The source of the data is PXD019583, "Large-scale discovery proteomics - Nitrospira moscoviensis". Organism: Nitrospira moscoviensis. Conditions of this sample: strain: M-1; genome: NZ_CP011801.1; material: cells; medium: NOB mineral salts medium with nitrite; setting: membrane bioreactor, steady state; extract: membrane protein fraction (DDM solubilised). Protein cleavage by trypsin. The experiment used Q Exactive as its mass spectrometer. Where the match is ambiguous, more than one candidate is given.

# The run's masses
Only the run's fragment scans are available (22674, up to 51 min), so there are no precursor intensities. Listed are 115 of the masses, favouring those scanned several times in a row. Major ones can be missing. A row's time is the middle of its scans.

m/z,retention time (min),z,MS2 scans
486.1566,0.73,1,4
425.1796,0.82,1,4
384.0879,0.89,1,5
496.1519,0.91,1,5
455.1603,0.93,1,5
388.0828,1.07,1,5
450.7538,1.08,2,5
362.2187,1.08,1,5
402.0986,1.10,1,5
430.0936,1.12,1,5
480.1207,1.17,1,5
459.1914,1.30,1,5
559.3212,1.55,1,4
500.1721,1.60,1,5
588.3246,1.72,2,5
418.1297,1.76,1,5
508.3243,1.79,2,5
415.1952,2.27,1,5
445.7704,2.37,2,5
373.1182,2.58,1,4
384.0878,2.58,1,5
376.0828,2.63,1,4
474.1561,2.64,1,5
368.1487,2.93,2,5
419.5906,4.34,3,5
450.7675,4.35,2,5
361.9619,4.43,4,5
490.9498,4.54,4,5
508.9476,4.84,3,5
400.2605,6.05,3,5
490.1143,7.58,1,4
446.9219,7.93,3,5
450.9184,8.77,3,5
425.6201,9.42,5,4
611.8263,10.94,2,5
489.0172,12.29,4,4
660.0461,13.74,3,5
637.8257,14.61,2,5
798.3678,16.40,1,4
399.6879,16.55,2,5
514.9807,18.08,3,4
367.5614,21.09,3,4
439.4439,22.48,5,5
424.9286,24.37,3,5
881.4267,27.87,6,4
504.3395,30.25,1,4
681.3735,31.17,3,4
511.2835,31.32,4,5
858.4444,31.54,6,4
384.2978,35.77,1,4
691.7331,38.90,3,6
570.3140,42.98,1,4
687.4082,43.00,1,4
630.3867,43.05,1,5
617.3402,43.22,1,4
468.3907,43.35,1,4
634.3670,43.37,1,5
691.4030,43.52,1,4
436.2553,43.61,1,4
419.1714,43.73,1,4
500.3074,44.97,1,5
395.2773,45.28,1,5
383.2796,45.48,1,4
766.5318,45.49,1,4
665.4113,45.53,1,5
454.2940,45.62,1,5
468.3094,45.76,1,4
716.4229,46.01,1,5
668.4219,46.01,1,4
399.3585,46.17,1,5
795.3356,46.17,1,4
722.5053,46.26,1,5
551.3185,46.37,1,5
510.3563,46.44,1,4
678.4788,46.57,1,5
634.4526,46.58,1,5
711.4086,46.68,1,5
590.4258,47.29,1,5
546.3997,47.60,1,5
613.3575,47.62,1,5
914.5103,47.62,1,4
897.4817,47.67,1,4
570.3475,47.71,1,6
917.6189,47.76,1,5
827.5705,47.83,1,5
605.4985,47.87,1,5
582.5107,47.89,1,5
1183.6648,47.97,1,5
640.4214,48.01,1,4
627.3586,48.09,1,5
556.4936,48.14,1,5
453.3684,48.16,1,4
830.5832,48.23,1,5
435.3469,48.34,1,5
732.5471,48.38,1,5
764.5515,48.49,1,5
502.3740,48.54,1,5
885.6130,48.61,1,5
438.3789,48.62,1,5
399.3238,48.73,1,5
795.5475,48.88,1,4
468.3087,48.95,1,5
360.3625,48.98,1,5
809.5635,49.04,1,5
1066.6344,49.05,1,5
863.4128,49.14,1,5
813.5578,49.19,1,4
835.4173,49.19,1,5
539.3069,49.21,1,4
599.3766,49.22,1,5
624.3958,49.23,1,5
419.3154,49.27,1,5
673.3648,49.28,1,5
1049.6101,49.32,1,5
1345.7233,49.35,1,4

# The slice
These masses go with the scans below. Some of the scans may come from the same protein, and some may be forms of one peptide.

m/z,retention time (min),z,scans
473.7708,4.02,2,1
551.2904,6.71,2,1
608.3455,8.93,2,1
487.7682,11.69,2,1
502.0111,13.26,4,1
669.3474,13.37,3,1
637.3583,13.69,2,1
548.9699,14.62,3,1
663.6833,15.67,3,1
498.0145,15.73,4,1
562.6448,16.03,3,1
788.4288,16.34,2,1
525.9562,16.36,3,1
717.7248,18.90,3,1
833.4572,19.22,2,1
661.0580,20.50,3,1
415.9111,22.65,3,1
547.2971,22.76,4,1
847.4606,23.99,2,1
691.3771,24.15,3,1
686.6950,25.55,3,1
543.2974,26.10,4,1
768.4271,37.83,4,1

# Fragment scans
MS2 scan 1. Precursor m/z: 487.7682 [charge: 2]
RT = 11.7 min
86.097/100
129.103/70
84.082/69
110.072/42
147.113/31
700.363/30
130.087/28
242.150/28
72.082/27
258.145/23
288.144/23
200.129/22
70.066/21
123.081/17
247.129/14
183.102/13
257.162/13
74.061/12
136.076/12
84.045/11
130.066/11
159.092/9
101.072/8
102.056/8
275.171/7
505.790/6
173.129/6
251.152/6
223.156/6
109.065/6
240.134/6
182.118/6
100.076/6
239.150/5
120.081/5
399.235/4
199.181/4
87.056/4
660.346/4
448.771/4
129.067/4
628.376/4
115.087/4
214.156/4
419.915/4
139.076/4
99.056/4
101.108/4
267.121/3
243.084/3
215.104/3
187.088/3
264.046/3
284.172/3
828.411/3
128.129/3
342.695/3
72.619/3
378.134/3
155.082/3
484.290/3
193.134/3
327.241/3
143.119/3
Fragment matches: [(72.08, "immonium V"), (74.06, "immonium T"), (84.05, "immonium Q-NH3"), (84.08, "immonium K-NH3"), (86.10, "immonium L/I"), (100.08, "a1"), (101.07, "immonium Q"), (101.11, "immonium K"), (129.10, "y1-H2O"), (130.09, "y1-NH3"), (147.11, "y1"), (215.10, "b2"), (257.16, "y2-H2O"), (258.15, "y2-NH3"), (275.17, "y2"), (484.29, "b4"), (700.36, "b6"), (828.41, "b7")]
Peptide: (fo)-VSLRTDQK (very likely)
Source protein: Lipoprotein (NITMOv2_3711, A0A0K2GGL1)

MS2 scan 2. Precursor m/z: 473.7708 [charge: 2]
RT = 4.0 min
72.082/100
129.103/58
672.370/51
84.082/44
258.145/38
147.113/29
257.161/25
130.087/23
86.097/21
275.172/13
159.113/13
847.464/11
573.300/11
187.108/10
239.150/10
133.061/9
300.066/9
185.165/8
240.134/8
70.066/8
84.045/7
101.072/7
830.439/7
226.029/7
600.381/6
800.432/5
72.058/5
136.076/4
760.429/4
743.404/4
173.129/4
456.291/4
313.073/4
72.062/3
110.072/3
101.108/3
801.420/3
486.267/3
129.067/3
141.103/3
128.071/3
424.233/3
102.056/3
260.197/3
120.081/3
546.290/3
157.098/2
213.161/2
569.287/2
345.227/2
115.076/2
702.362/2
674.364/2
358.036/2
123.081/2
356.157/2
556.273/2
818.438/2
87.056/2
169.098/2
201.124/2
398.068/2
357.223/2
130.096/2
Against scan 1, this peptide measures about 27.99 Da lighter. Shared peaks include scan 1's y1 and y2. Shifted by that mass: that scan's b2 to 187.11, b4 to 456.29, b6 to 672.37, b7 to 800.43.
Fragment matches: [(72.08, "immonium V"), (84.05, "immonium Q-NH3"), (84.08, "immonium K-NH3"), (86.10, "immonium L/I"), (101.07, "immonium Q"), (101.11, "immonium K"), (129.10, "y1-H2O"), (130.09, "y1-NH3"), (147.11, "y1"), (159.11, "a2"), (169.10, "b2-H2O"), (173.13, "int(SL-CO)"), (187.11, "b2"), (201.12, "int(SL)"), (257.16, "y2-H2O"), (258.15, "y2-NH3"), (275.17, "y2"), (357.22, "int(SLR)"), (424.23, "y7^2+"), (456.29, "b4"), (486.27, "int(LRTD)"), (672.37, "b6"), (743.40, "y6-NH3"), (760.43, "y6"), (800.43, "b7"), (830.44, "y7-NH3"), (847.46, "y7")]
Peptide: VSLRTDQK (likely)
Source protein: Lipoprotein (NITMOv2_3711, A0A0K2GGL1), if the peptide is right

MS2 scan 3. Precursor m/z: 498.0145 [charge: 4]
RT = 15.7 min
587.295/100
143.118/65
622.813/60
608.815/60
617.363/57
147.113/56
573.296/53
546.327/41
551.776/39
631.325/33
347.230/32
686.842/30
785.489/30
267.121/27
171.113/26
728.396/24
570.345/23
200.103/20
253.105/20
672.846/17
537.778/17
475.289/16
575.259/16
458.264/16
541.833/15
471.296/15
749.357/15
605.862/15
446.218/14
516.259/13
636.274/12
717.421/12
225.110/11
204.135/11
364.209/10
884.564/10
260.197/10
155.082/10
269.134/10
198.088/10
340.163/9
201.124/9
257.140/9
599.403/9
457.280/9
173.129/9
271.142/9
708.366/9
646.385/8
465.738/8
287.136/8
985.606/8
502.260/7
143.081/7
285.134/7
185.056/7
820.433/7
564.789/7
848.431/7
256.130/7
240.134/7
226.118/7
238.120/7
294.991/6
Fragment matches: [(143.08, "int(AA)"), (147.11, "y1"), (173.13, "int(SL-CO)"), (200.10, "int(AQ)"), (201.12, "int(SL)"), (260.20, "y2"), (271.14, "int(AAQ)"), (287.14, "int(AQS)"), (347.23, "y3"), (364.21, "y7-H2O^2+"), (446.22, "b4"), (457.28, "y4-H2O"), (458.26, "y4-NH3"), (465.74, "b8^2+"), (475.29, "y4"), (516.26, "b9^2+"), (546.33, "y5"), (551.78, "b10^2+"), (575.26, "b5"), (587.30, "b11^2+"), (617.36, "y6"), (622.81, "b12^2+"), (686.84, "b13^2+"), (728.40, "y7-NH3")]
Peptide: RMSAEAQRTAAAQAAQSLK (near certain)
Source protein: Lipoprotein (NITMOv2_3711, A0A0K2GGL1)

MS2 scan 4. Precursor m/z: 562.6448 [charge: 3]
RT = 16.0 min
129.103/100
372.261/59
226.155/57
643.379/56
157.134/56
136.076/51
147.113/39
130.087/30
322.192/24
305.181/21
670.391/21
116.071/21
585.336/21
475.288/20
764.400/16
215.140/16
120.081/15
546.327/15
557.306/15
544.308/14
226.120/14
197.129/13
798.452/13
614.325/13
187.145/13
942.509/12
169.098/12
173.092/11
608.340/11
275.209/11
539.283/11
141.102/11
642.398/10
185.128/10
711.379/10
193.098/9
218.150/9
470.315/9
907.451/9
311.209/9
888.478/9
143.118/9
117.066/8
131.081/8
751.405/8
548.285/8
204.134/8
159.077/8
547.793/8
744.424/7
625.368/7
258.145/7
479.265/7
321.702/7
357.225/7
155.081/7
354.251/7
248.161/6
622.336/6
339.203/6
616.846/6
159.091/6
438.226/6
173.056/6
Fragment matches: [(129.10, "y1-H2O"), (130.09, "y1-NH3"), (147.11, "y1"), (157.13, "a2"), (185.13, "b2"), (218.15, "y2"), (226.12, "int(PAG)"), (258.15, "int(GLS)"), (305.18, "y3"), (322.19, "y7^2+"), (339.20, "int(PAGL)"), (475.29, "y5"), (546.33, "y6"), (557.31, "b5"), (625.37, "y7-H2O"), (642.40, "a6"), (643.38, "y7"), (670.39, "b6"), (744.42, "y8"), (751.41, "y15^2+"), (798.45, "b7"), (888.48, "y10"), (942.51, "b9")]
Peptide: AIDRTIQSGTPAGLSAK (near certain)
Source protein: Putative ATPase, AAA family (NITMOv2_0800, A0A0K2G8G9)

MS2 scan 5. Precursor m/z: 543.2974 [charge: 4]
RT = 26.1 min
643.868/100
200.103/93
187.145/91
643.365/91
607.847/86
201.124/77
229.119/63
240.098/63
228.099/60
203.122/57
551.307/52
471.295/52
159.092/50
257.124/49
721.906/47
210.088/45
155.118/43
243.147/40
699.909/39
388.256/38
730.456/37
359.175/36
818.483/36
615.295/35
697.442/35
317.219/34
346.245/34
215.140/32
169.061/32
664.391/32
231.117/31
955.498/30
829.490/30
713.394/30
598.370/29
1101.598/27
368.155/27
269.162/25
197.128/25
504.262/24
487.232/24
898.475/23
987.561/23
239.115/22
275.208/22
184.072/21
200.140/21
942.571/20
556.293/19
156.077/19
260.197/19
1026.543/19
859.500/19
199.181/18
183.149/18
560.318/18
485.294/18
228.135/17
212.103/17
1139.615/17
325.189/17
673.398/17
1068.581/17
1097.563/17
Fragment matches: [(203.12, "a2"), (231.12, "b2"), (275.21, "y2"), (346.25, "y3"), (359.18, "b3"), (487.23, "b4"), (551.31, "y9^2+"), (607.85, "y10^2+"), (615.30, "b5"), (664.39, "y11^2+"), (713.39, "y12-NH3^2+"), (721.91, "y12^2+"), (730.46, "y6"), (859.50, "y7"), (987.56, "y8"), (1101.60, "y9")]
Peptide: VMQQQIDLLNQELRDAKK (near certain)
Source protein: Lipoprotein (NITMOv2_3711, A0A0K2GGL1)

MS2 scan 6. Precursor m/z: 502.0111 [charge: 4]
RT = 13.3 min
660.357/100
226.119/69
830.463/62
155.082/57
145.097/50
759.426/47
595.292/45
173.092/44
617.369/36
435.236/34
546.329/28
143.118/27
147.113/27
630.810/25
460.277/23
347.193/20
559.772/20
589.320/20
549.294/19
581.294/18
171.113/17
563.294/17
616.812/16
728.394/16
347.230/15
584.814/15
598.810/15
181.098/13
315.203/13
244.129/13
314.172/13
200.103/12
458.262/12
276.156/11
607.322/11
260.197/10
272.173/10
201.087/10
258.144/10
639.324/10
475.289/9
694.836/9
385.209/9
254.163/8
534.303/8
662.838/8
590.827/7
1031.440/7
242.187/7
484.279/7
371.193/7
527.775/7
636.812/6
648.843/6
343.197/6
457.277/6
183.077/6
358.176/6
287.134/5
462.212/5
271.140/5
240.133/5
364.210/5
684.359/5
Compared with scan 3, the neutral mass is about 15.99 Da heavier. Shared peaks include scan 3's y1, y2, y3, y4, y5 and y6. Moved by the same mass, divided by the ion's charge: scan 3's b4 to 462.21, b10^2+ to 559.77, b11^2+ to 595.29, b12^2+ to 630.81, b13^2+ to 694.84.
Fragment matches: [(147.11, "y1"), (226.12, "int(TAA-H2O)"), (242.19, "y2-H2O"), (244.13, "int(TAA)"), (260.20, "y2"), (271.14, "int(AAQ)"), (287.13, "int(AQS)"), (347.23, "y3"), (358.18, "int(AAQS)"), (364.21, "y7-H2O^2+"), (457.28, "y4-H2O"), (458.26, "y4-NH3"), (462.21, "b4"), (475.29, "y4"), (546.33, "y5"), (559.77, "b10^2+"), (595.29, "b11^2+"), (617.37, "y6"), (630.81, "b12^2+"), (694.84, "b13^2+"), (728.39, "y7-NH3")]
Peptide: RM(ox)SAEAQRTAAAQAAQSLK (near certain)
Source protein: Lipoprotein (NITMOv2_3711, A0A0K2GGL1)

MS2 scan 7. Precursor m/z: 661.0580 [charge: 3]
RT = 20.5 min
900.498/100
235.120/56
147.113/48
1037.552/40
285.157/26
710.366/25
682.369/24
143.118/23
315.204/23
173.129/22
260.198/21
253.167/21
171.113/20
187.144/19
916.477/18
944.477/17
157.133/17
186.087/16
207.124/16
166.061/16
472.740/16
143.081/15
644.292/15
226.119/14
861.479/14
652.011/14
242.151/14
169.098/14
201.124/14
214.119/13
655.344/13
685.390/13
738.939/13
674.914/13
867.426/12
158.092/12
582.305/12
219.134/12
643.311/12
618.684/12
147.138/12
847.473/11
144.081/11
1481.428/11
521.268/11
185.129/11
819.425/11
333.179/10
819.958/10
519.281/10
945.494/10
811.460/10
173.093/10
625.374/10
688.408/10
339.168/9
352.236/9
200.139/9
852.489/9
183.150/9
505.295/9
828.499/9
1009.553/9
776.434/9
Fragment matches: [(147.11, "y1"), (201.12, "y4-NH3^2+"), (260.20, "y2"), (505.30, "y5"), (625.37, "b12^2+"), (674.91, "b13^2+"), (738.94, "b14^2+"), (852.49, "b17-H2O^2+")]
Peptide: LERGRGPVATVLVQSGTLK (likely)
Source protein: Translation initiation factor IF-2 (infB, A0A0K2GJQ7), if the peptide is right

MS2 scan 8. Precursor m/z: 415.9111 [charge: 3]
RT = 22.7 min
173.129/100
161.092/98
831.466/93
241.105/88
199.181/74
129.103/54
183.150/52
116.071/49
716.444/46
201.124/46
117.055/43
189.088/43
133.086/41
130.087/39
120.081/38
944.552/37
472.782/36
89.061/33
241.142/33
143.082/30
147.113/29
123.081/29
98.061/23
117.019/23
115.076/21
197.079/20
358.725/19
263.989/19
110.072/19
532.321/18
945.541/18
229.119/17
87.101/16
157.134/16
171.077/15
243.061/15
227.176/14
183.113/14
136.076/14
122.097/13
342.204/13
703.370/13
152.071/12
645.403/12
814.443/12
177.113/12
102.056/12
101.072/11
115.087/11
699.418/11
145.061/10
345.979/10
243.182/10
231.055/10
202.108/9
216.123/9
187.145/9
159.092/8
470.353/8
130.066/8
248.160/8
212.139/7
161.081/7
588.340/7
Fragment matches: [(101.07, "immonium Q"), (116.07, "y2-NH3^2+"), (129.10, "y1-H2O"), (130.09, "y1-NH3"), (147.11, "y1"), (161.09, "a2"), (171.08, "b2-H2O"), (189.09, "b2"), (248.16, "y2"), (342.20, "int(LLD)"), (358.73, "y6^2+"), (472.78, "y8^2+"), (532.32, "y4"), (645.40, "y5"), (699.42, "y6-NH3"), (716.44, "y6"), (814.44, "y7-NH3"), (831.47, "y7"), (944.55, "y8")]
Peptide: TSLLDAIRQTK (near certain)
Source protein: Translation initiation factor IF-2 (infB, A0A0K2GJQ7)

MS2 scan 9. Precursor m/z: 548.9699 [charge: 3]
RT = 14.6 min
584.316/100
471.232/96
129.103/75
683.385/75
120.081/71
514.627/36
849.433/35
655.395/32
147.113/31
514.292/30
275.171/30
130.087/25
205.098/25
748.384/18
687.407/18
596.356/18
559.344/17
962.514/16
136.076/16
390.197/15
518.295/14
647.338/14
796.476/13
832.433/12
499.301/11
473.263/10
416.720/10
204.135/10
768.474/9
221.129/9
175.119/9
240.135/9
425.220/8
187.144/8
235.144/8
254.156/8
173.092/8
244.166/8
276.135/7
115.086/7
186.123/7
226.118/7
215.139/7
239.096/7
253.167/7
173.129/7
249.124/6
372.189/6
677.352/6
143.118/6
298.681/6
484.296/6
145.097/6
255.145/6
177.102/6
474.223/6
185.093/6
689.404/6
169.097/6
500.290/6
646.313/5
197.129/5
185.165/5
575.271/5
Fragment matches: [(129.10, "y1-H2O"), (130.09, "y1-NH3"), (147.11, "y1"), (186.12, "y2-H2O"), (187.14, "int(LT-CO)"), (197.13, "int(LT-H2O)"), (204.14, "y2"), (215.14, "int(LT)"), (275.17, "y3"), (372.19, "y4-H2O"), (390.20, "y4"), (425.22, "y8^2+"), (471.23, "b5"), (474.22, "int(TEKD)"), (518.30, "y5"), (584.32, "b6"), (647.34, "y6"), (677.35, "b13-NH3^2+"), (683.39, "b7"), (748.38, "y7"), (768.47, "a8"), (796.48, "b8"), (849.43, "y8"), (962.51, "y9")]
Peptide: RAGADLVLTTEKDAGK (near certain)
Source protein: Tetraacyldisaccharide 4'-kinase (lpxK, A0A0K2GG44)

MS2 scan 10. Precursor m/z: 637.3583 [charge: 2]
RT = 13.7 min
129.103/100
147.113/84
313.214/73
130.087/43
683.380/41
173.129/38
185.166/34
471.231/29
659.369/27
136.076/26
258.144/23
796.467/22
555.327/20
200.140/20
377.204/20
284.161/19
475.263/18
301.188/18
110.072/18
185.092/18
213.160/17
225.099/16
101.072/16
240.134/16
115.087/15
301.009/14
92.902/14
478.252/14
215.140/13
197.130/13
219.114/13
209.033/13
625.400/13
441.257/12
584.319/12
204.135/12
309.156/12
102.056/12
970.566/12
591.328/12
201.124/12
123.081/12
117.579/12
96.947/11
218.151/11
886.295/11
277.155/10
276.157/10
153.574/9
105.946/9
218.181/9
Compared with scan 9, this peptide measures about 371.19 Da lighter. The peaks in common include scan 9's b5, b6, b7, b8 and y1. Moved by the same mass: scan 9's y6 to 276.16 (y2 here), y7 to 377.20 (y3 here), y8 to 478.25 (y4 here), y9 to 591.33 (y5 here).
Fragment matches: [(102.06, "immonium E"), (129.10, "y1-H2O"), (130.09, "y1-NH3"), (147.11, "y1"), (258.14, "y2-H2O"), (276.16, "y2"), (377.20, "y3"), (471.23, "b5"), (478.25, "y4"), (584.32, "b6"), (591.33, "y5"), (683.38, "b7"), (796.47, "b8")]
Peptide: RAGADLVLTTEK (near certain)
Source protein: Tetraacyldisaccharide 4'-kinase (lpxK, A0A0K2GG44)

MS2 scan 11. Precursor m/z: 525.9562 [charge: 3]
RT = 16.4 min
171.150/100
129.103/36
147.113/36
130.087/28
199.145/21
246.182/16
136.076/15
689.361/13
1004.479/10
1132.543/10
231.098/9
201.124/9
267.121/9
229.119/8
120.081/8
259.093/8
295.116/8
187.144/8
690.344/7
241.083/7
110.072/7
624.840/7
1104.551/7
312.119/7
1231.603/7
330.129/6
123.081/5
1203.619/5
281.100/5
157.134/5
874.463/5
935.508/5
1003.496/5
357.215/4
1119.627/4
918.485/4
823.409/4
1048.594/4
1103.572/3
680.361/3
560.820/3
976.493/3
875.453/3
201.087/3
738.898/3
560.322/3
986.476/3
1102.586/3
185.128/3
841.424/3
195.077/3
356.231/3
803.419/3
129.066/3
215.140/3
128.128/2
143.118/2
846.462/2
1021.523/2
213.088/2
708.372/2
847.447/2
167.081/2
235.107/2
Fragment matches: [(129.10, "y1-H2O"), (130.09, "y1-NH3"), (136.08, "immonium Y"), (147.11, "y1"), (157.13, "int(AL-CO)"), (171.15, "a2"), (185.13, "int(AL)"), (199.15, "b2"), (201.09, "int(EA)"), (201.12, "int(VE-CO)"), (229.12, "int(VE)"), (231.10, "int(EE-CO)"), (241.08, "int(EE-H2O)"), (246.18, "y2"), (259.09, "int(EE)"), (312.12, "int(EEA-H2O)"), (330.13, "int(EEA)"), (356.23, "y3-H2O"), (357.22, "y3-NH3"), (560.32, "y10^2+"), (560.82, "y10^2+ isotope"), (624.84, "y11^2+"), (680.36, "y12-H2O^2+"), (689.36, "y12^2+"), (708.37, "y6"), (738.90, "y13^2+"), (847.45, "y7-NH3"), (918.49, "y8-NH3"), (935.51, "y8"), (1048.59, "y9"), (1119.63, "y10")]
Peptide: VVEEALARNGYQVK (near certain)
Source protein: Lipoprotein (NITMOv2_3711, A0A0K2GGL1)

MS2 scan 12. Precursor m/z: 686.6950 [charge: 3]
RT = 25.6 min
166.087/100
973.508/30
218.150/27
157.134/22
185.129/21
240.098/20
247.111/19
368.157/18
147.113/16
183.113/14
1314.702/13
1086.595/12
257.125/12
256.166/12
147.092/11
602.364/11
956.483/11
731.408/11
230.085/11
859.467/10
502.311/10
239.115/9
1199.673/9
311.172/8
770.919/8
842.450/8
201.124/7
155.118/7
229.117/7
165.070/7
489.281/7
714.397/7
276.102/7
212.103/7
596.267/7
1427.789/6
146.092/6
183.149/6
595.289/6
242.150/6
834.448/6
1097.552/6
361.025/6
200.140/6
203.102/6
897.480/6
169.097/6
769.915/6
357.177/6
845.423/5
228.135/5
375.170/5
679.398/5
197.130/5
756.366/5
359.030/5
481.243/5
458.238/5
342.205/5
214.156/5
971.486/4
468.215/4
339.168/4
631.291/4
Fragment matches: [(147.11, "y1"), (183.11, "b2-CH4SO"), (200.14, "y2-H2O"), (201.12, "y2-NH3"), (218.15, "y2"), (247.11, "b2"), (311.17, "b3-CH4SO"), (342.21, "int(IDL)"), (357.18, "int(QID)"), (375.17, "b3"), (489.28, "y4"), (602.36, "y5"), (631.29, "b5"), (714.40, "y12^2+"), (731.41, "y6"), (769.92, "y13-NH3^2+"), (842.45, "y14^2+"), (859.47, "y7"), (897.48, "y15-H2O^2+"), (956.48, "b16^2+"), (971.49, "y16-NH3^2+"), (973.51, "y8"), (1086.60, "y9"), (1199.67, "y10"), (1314.70, "y11"), (1427.79, "y12")]
Peptide: VM(ox)QQQIDLLNQELRDAK (near certain)
Source protein: Lipoprotein (NITMOv2_3711, A0A0K2GGL1)

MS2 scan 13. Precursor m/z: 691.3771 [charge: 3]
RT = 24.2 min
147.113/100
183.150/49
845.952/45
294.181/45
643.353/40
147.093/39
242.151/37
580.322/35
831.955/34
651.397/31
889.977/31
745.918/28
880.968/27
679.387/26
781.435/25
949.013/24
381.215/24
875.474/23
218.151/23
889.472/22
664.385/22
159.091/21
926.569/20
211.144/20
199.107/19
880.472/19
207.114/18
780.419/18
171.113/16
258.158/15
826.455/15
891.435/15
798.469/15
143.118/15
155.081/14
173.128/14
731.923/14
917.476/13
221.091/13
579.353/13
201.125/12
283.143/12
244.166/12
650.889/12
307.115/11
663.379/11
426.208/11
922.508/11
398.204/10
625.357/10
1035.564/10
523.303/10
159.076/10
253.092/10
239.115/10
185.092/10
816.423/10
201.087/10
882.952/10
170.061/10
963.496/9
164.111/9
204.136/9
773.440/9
Fragment matches: [(147.11, "y1"), (242.15, "b2"), (294.18, "y2"), (381.22, "y3"), (664.39, "b12^2+"), (745.92, "b13^2+"), (781.44, "b14^2+"), (845.95, "b15^2+"), (880.47, "b16-H2O^2+"), (880.97, "b16-NH3^2+"), (889.47, "b16^2+"), (889.98, "b16^2+ isotope"), (891.44, "y7")]
Peptide: LQIGRRSQVAAFYAESFK at M+1 (very likely)
Source protein: Transcriptional regulatory protein DevR (DosR) (devR, A0A0K2G7M3)

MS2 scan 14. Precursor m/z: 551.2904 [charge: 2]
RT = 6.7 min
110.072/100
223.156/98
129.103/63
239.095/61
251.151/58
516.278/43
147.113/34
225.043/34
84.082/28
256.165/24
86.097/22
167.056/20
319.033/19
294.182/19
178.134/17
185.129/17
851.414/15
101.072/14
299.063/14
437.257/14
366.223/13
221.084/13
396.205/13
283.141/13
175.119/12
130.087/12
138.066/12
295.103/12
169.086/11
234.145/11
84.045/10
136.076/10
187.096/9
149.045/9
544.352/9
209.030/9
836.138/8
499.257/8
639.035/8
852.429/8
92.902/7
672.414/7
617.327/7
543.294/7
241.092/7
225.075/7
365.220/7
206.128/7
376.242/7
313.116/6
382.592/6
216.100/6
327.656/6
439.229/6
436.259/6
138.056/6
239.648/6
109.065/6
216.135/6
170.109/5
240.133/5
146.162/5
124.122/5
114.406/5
Fragment matches: [(84.05, "immonium Q-NH3"), (84.08, "immonium K-NH3"), (86.10, "immonium L/I"), (101.07, "immonium Q"), (110.07, "immonium H"), (129.10, "y1-H2O"), (130.09, "y1-NH3"), (136.08, "immonium Y"), (147.11, "y1"), (216.10, "int(QS)"), (216.14, "y2-H2O"), (223.16, "a2"), (234.15, "y2"), (251.15, "b2"), (283.14, "int(PGQ)"), (396.21, "b3-H2O"), (499.26, "y5-NH3"), (516.28, "y5"), (617.33, "y6")]
Peptide: HIYATPGQSK (near certain)
Source protein: Transcriptional regulatory protein DevR (DosR) (devR, A0A0K2G7M3)

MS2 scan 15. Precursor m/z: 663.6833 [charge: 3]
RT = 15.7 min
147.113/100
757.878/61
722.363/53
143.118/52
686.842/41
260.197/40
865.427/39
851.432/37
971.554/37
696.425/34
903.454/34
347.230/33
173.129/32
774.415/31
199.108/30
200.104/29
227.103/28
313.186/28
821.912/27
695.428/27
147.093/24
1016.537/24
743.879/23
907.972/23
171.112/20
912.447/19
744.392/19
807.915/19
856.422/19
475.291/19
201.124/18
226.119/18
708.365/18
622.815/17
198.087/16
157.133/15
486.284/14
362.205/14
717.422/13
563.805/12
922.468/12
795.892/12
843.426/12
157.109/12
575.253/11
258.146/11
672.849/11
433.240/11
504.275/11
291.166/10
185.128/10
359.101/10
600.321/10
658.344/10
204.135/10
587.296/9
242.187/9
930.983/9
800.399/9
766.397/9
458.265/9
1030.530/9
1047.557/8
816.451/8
The same neutral mass as scan 3, in a different charge state and at about the same time. Shared peaks include scan 3's b5, b11^2+, b12^2+, b13^2+, y1, y2, y3 and y4.
Fragment matches: [(147.11, "y1"), (173.13, "int(SL-CO)"), (200.10, "int(AQ)"), (201.12, "int(SL)"), (242.19, "y2-H2O"), (260.20, "y2"), (347.23, "y3"), (458.27, "y4-NH3"), (475.29, "y4"), (575.25, "b5"), (587.30, "b11^2+"), (622.82, "b12^2+"), (686.84, "b13^2+"), (722.36, "b14^2+"), (757.88, "b15^2+"), (816.45, "y8"), (821.91, "b16^2+"), (856.42, "b17-H2O^2+"), (865.43, "b17^2+"), (907.97, "y18-H2O^2+"), (912.45, "b8-H2O")]
Peptide: RMSAEAQRTAAAQAAQSLK (near certain)
Source protein: Lipoprotein (NITMOv2_3711, A0A0K2GGL1)

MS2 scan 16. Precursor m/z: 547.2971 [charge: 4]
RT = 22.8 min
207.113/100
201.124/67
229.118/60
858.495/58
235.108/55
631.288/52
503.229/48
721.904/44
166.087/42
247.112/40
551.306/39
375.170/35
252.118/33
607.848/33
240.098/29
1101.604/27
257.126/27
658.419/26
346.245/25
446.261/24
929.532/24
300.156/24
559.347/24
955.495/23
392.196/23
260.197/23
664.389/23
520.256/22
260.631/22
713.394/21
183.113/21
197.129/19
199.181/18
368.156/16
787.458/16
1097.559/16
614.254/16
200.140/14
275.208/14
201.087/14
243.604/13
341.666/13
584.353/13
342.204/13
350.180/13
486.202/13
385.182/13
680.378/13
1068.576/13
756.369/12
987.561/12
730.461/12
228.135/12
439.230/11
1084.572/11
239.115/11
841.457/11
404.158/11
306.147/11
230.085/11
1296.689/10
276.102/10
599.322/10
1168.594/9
Against scan 5, this peptide measures about 16.00 Da heavier. The peaks in common include scan 5's y3, y6, y8, y9, y9^2+, y10^2+, y11^2+ and y12^2+. Moved by the same mass: scan 5's b2 to 247.11, b3 to 375.17, b4 to 503.23, b5 to 631.29.
Fragment matches: [(183.11, "b2-CH4SO"), (247.11, "b2"), (275.21, "y2"), (342.20, "int(IDL)"), (346.25, "y3"), (375.17, "b3"), (385.18, "int(QQQ)"), (404.16, "int(M(ox)QQ)"), (439.23, "b4-CH4SO"), (486.20, "b4-NH3"), (503.23, "b4"), (551.31, "y9^2+"), (607.85, "y10^2+"), (631.29, "b5"), (664.39, "y11^2+"), (680.38, "b6-CH4SO"), (713.39, "y12-NH3^2+"), (721.90, "y12^2+"), (730.46, "y6"), (987.56, "y8"), (1084.57, "y9-NH3"), (1101.60, "y9")]
Peptide: VM(ox)QQQIDLLNQELRDAKK (near certain)
Source protein: Lipoprotein (NITMOv2_3711, A0A0K2GGL1)

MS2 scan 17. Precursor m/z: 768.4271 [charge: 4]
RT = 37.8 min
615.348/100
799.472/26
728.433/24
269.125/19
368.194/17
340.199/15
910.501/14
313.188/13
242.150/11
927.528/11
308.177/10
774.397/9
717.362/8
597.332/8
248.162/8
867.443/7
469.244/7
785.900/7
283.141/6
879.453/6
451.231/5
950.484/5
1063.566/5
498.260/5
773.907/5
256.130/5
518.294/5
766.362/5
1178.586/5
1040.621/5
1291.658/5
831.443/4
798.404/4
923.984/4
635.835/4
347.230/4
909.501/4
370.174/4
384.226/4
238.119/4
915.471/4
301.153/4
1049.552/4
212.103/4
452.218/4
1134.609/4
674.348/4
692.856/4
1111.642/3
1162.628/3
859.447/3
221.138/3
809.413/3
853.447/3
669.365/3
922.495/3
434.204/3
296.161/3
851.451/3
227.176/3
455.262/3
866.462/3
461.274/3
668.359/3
Fragment matches: [(212.10, "int(NP)"), (227.18, "int(LI)"), (238.12, "int(PAS-H2O)"), (242.15, "int(LQ)"), (248.16, "y2"), (256.13, "int(PAS)"), (269.13, "int(PGN)"), (283.14, "b3-H2O"), (301.15, "b3"), (308.18, "y6^2+"), (313.19, "int(ALQ)"), (347.23, "y3"), (368.19, "int(PGNV)"), (370.17, "int(SNPA)"), (384.23, "int(ALQA)"), (451.23, "b5-H2O"), (452.22, "b5-NH3"), (455.26, "y9-H2O^2+"), (461.27, "y4"), (469.24, "b5"), (498.26, "int(PASLE)"), (518.29, "y5"), (597.33, "y6-H2O"), (615.35, "y6"), (669.37, "b7"), (728.43, "y7"), (785.90, "b15^2+"), (798.40, "b8"), (799.47, "y8"), (867.44, "b16^2+"), (879.45, "b9-H2O"), (910.50, "y9-NH3"), (915.47, "b17-NH3^2+"), (923.98, "b17^2+"), (927.53, "y9"), (1040.62, "y10"), (1063.57, "b20-H2O^2+"), (1111.64, "y11")]
Peptide: VSNPASLEVAGFRNQYLIALQALPGNVTK (near certain)
Source protein: Lipoprotein (NITMOv2_3711, A0A0K2GGL1)

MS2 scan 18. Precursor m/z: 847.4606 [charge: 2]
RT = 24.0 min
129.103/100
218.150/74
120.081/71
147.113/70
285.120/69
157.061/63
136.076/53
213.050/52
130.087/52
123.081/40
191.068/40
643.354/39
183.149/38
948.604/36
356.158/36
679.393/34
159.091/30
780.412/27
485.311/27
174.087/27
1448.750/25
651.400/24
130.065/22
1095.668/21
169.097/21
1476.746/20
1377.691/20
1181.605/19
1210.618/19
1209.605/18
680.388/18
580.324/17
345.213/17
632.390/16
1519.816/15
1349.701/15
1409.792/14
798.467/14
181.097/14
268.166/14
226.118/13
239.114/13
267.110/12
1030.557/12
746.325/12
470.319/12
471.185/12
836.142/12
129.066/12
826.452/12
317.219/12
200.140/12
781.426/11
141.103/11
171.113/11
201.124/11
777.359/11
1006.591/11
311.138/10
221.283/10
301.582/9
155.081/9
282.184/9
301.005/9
Fragment matches: [(120.08, "immonium F"), (129.07, "a2"), (129.10, "y1-H2O"), (130.09, "y1-NH3"), (141.10, "int(PA-CO)"), (147.11, "y1"), (157.06, "b2"), (169.10, "int(PA)"), (171.11, "int(AV)"), (200.14, "y2-H2O"), (201.12, "y2-NH3"), (218.15, "y2"), (267.11, "b3-H2O"), (268.17, "int(PAV)"), (282.18, "int(LPA)"), (285.12, "b3"), (317.22, "y3"), (356.16, "b4"), (471.19, "b5"), (485.31, "y5"), (632.39, "int(PRPLPA)"), (948.60, "y9"), (1095.67, "y10"), (1181.61, "a11"), (1209.61, "b11"), (1210.62, "b11 isotope"), (1349.70, "a13"), (1377.69, "b13"), (1409.79, "y13")]
Peptide: (fo)-GAQADQFPRPLPAVAK (very likely)
Source protein: Lipoprotein (NITMOv2_3711, A0A0K2GGL1)

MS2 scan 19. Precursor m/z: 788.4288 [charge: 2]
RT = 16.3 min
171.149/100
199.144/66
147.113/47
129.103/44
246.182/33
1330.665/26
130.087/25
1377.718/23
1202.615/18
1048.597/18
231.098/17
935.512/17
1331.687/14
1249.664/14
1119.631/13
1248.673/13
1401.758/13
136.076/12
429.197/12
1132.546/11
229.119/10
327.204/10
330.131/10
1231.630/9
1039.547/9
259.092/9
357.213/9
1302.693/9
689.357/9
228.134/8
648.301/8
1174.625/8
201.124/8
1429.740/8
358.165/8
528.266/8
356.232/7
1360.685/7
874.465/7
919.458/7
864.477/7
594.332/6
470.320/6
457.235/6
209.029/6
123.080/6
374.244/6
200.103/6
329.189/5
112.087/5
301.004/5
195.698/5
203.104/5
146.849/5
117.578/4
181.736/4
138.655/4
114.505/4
Same neutral mass as scan 11, at another charge and at about the same time. The peaks in common include scan 11's b2, y1, y2, y8, y9, y10 and y12^2+.
Fragment matches: [(112.09, "immonium R-NH3"), (129.10, "y1-H2O"), (130.09, "y1-NH3"), (136.08, "immonium Y"), (147.11, "y1"), (171.15, "a2"), (199.14, "b2"), (201.12, "int(VE-CO)"), (228.13, "int(QV)"), (229.12, "int(VE)"), (231.10, "int(EE-CO)"), (246.18, "y2"), (259.09, "int(EE)"), (330.13, "int(EEA)"), (356.23, "y3-H2O"), (357.21, "y3-NH3"), (358.17, "int(VEE)"), (374.24, "y3"), (429.20, "int(VEEA)"), (457.24, "b4"), (528.27, "b5"), (594.33, "y5"), (689.36, "y12^2+"), (864.48, "y7"), (935.51, "y8"), (1039.55, "b10"), (1048.60, "y9"), (1119.63, "y10"), (1174.63, "a11"), (1202.62, "b11"), (1231.63, "y11-NH3"), (1248.67, "y11"), (1330.67, "b12"), (1360.69, "y12-NH3"), (1377.72, "y12"), (1401.76, "a13"), (1429.74, "b13")]
Peptide: VVEEALARNGYQVK (near certain)
Source protein: Lipoprotein (NITMOv2_3711, A0A0K2GGL1)

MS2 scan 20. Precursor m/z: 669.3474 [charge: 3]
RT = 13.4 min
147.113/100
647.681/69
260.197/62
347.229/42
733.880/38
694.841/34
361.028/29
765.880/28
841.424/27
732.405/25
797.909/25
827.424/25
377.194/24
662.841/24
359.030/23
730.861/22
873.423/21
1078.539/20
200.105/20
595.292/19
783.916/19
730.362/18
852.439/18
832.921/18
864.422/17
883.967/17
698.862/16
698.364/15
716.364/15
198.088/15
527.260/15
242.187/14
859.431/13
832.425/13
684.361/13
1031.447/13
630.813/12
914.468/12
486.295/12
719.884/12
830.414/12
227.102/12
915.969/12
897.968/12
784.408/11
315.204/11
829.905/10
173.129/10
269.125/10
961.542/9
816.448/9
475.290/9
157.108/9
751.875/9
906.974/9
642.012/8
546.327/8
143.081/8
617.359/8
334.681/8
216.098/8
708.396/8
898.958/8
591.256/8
Fragment matches: [(147.11, "y1"), (242.19, "y2-H2O"), (260.20, "y2"), (347.23, "y3"), (475.29, "y4"), (527.26, "b5-CH4SO"), (546.33, "y5"), (591.26, "b5"), (595.29, "b11^2+"), (617.36, "y6"), (630.81, "b12^2+"), (647.68, "p-CH4SO^3+"), (694.84, "b13^2+"), (730.36, "b14^2+"), (730.86, "b14^2+ isotope"), (765.88, "b15^2+"), (829.91, "b16^2+"), (830.41, "b16^2+ isotope"), (864.42, "b17-H2O^2+"), (873.42, "b17^2+"), (915.97, "y18-H2O^2+")]
Peptide: RM(ox)SAEAQRTAAAQAAQSLK at M+1 (near certain)
Source protein: Lipoprotein (NITMOv2_3711, A0A0K2GGL1)

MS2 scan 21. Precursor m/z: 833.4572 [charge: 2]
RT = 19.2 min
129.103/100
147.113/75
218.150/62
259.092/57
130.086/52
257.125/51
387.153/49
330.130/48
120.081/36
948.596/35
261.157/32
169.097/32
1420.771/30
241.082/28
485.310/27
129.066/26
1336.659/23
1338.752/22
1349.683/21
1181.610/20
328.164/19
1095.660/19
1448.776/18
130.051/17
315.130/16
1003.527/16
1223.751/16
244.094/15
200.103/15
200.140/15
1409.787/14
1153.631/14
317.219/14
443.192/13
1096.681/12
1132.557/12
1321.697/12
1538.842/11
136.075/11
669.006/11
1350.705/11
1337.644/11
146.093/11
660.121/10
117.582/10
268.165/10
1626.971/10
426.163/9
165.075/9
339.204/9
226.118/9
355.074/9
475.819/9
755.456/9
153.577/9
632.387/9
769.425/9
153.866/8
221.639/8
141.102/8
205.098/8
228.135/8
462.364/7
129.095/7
Against scan 18, this peptide measures about 28.01 Da lighter. Shared peaks include scan 18's y1, y2, y3, y5, y9, y10 and y13. Shifted by that mass: that scan's b11 to 1181.61, b13 to 1349.68.
Fragment matches: [(120.08, "immonium F"), (129.07, "b2"), (129.10, "y1-H2O"), (130.09, "y1-NH3"), (141.10, "int(PA-CO)"), (147.11, "y1"), (169.10, "int(PA)"), (200.10, "int(AQ)"), (200.14, "y2-H2O"), (218.15, "y2"), (244.09, "int(DQ)"), (257.13, "b3"), (268.17, "int(PAV)"), (315.13, "int(QAD)"), (317.22, "y3"), (328.16, "b4"), (339.20, "int(PAVA)"), (426.16, "b5-NH3"), (443.19, "b5"), (485.31, "y5"), (632.39, "int(PRPLPA)"), (769.43, "y14^2+"), (948.60, "y9"), (1095.66, "y10"), (1181.61, "b11"), (1321.70, "a13"), (1338.75, "y12"), (1349.68, "b13"), (1409.79, "y13"), (1420.77, "a14"), (1448.78, "b14")]
Peptide: GAQADQFPRPLPAVAK (near certain)
Source protein: Lipoprotein (NITMOv2_3711, A0A0K2GGL1)

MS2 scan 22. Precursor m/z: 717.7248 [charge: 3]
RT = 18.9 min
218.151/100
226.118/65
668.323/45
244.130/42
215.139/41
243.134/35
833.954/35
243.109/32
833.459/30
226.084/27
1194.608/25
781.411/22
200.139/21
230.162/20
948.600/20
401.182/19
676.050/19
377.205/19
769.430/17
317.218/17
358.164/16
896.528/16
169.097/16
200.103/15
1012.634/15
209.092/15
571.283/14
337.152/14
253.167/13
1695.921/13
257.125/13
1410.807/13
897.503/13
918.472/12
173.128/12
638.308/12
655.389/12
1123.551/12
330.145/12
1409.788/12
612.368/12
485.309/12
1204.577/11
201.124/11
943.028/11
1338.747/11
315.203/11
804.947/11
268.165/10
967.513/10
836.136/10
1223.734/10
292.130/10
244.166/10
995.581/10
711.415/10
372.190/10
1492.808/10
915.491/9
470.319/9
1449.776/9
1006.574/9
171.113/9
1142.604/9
Compared with scan 21, the neutral mass is about 485.25 Da heavier. The peaks in common include scan 21's y2, y3, y5, y9, y12, y13 and y14^2+.
Fragment matches: [(200.14, "y2-H2O"), (201.12, "y2-NH3"), (215.14, "a2"), (218.15, "y2"), (243.13, "b2"), (257.13, "int(GAQ)"), (268.17, "int(PAV)"), (317.22, "y3"), (358.16, "b3"), (372.19, "int(DKGA)"), (485.31, "y5"), (612.37, "y11^2+"), (769.43, "y14^2+"), (804.95, "y15^2+"), (833.46, "y16^2+"), (833.95, "y16^2+ isotope"), (897.50, "y17^2+"), (948.60, "y9"), (967.51, "b18^2+"), (1223.73, "y11"), (1338.75, "y12"), (1409.79, "y13")]
Peptide: IEDKGAQADQFPRPLPAVAK (near certain)
Source protein: Lipoprotein (NITMOv2_3711, A0A0K2GGL1)

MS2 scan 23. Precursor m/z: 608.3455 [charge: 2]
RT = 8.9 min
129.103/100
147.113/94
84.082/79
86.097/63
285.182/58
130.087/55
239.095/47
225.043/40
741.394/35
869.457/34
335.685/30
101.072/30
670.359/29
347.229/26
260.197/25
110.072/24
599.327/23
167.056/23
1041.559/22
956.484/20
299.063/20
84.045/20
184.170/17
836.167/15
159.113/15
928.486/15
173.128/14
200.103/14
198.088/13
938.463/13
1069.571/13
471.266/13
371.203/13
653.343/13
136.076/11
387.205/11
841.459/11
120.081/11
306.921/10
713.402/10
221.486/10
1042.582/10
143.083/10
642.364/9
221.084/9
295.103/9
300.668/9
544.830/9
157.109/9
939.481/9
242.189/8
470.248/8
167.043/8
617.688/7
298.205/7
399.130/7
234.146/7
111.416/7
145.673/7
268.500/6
Against scan 15, the neutral mass is about 773.35 Da lighter. Shared peaks include scan 15's y1, y2 and y3. Shifted by that mass, divided by the ion's charge: scan 15's b14^2+ to 335.69 (b7^2+ here), b15^2+ to 371.20 (b8^2+ here).
Fragment matches: [(84.05, "immonium Q-NH3"), (84.08, "immonium K-NH3"), (86.10, "immonium L/I"), (101.07, "immonium Q"), (129.10, "y1-H2O"), (130.09, "y1-NH3"), (143.08, "int(AA)"), (147.11, "y1"), (200.10, "int(AQ)"), (260.20, "y2"), (300.67, "y6-NH3^2+"), (335.69, "b7^2+"), (347.23, "y3"), (371.20, "b8^2+"), (471.27, "b5"), (599.33, "b6"), (642.36, "a7"), (653.34, "b7-NH3"), (670.36, "b7"), (713.40, "a8"), (741.39, "b8"), (841.46, "a9"), (869.46, "b9"), (956.48, "b10"), (1041.56, "y11-H2O"), (1069.57, "b11")]
Peptide: RTAAAQAAQSLK (near certain)
Source protein: Lipoprotein (NITMOv2_3711, A0A0K2GGL1)

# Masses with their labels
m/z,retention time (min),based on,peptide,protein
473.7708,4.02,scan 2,VSLRTDQK (uncertain),"Lipoprotein (A0A0K2GGL1), if the peptide is right"
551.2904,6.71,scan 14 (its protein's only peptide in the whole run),HIYATPGQSK,devR (rests on one peptide)
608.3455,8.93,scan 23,RTAAAQAAQSLK,Lipoprotein (A0A0K2GGL1)
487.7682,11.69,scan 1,(fo)-VSLRTDQK,Lipoprotein (A0A0K2GGL1)
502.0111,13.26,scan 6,RM(ox)SAEAQRTAAAQAAQSLK,Lipoprotein (A0A0K2GGL1)
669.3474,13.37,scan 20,RM(ox)SAEAQRTAAAQAAQSLK at M+1,Lipoprotein (A0A0K2GGL1)
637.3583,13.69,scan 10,RAGADLVLTTEK,lpxK
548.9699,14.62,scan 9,RAGADLVLTTEKDAGK,lpxK
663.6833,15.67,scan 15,RMSAEAQRTAAAQAAQSLK,Lipoprotein (A0A0K2GGL1)
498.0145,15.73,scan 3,RMSAEAQRTAAAQAAQSLK,Lipoprotein (A0A0K2GGL1)
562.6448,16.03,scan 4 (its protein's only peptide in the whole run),AIDRTIQSGTPAGLSAK,"Putative ATPase, AAA family (A0A0K2G8G9) (rests on one peptide)"
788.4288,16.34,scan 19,VVEEALARNGYQVK,Lipoprotein (A0A0K2GGL1)
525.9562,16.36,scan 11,VVEEALARNGYQVK,Lipoprotein (A0A0K2GGL1)
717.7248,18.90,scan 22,IEDKGAQADQFPRPLPAVAK,Lipoprotein (A0A0K2GGL1)
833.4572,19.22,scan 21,GAQADQFPRPLPAVAK,Lipoprotein (A0A0K2GGL1)
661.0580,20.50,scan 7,LERGRGPVATVLVQSGTLK (uncertain),"infB, if the peptide is right"
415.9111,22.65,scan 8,TSLLDAIRQTK,infB
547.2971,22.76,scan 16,VM(ox)QQQIDLLNQELRDAKK,Lipoprotein (A0A0K2GGL1)
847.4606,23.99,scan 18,(fo)-GAQADQFPRPLPAVAK,Lipoprotein (A0A0K2GGL1)
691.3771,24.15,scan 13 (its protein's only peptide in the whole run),LQIGRRSQVAAFYAESFK at M+1,devR (rests on one peptide)
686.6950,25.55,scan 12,VM(ox)QQQIDLLNQELRDAK,Lipoprotein (A0A0K2GGL1)
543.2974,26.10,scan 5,VMQQQIDLLNQELRDAKK,Lipoprotein (A0A0K2GGL1)
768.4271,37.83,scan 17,VSNPASLEVAGFRNQYLIALQALPGNVTK,Lipoprotein (A0A0K2GGL1)

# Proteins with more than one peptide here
- Scans 1, 3, 5, 6, 11, 12, 15, 16, 17, 18, 19, 20, 21, 22 and 23: 9 peptides of Lipoprotein (NITMOv2_3711, A0A0K2GGL1). These scans cover residues 68-85, 110-170 and 179-207 of its 252 residues. Scan 2 may belong here too.
- Scans 9 and 10: 2 peptides of Tetraacyldisaccharide 4'-kinase (lpxK, A0A0K2GG44). These scans cover residues 302-317 of its 354 residues.
- Scans 13 and 14: 2 peptides of Transcriptional regulatory protein DevR (DosR) (devR, A0A0K2G7M3). These scans cover residues 146-155 and 201-218 of its 227 residues.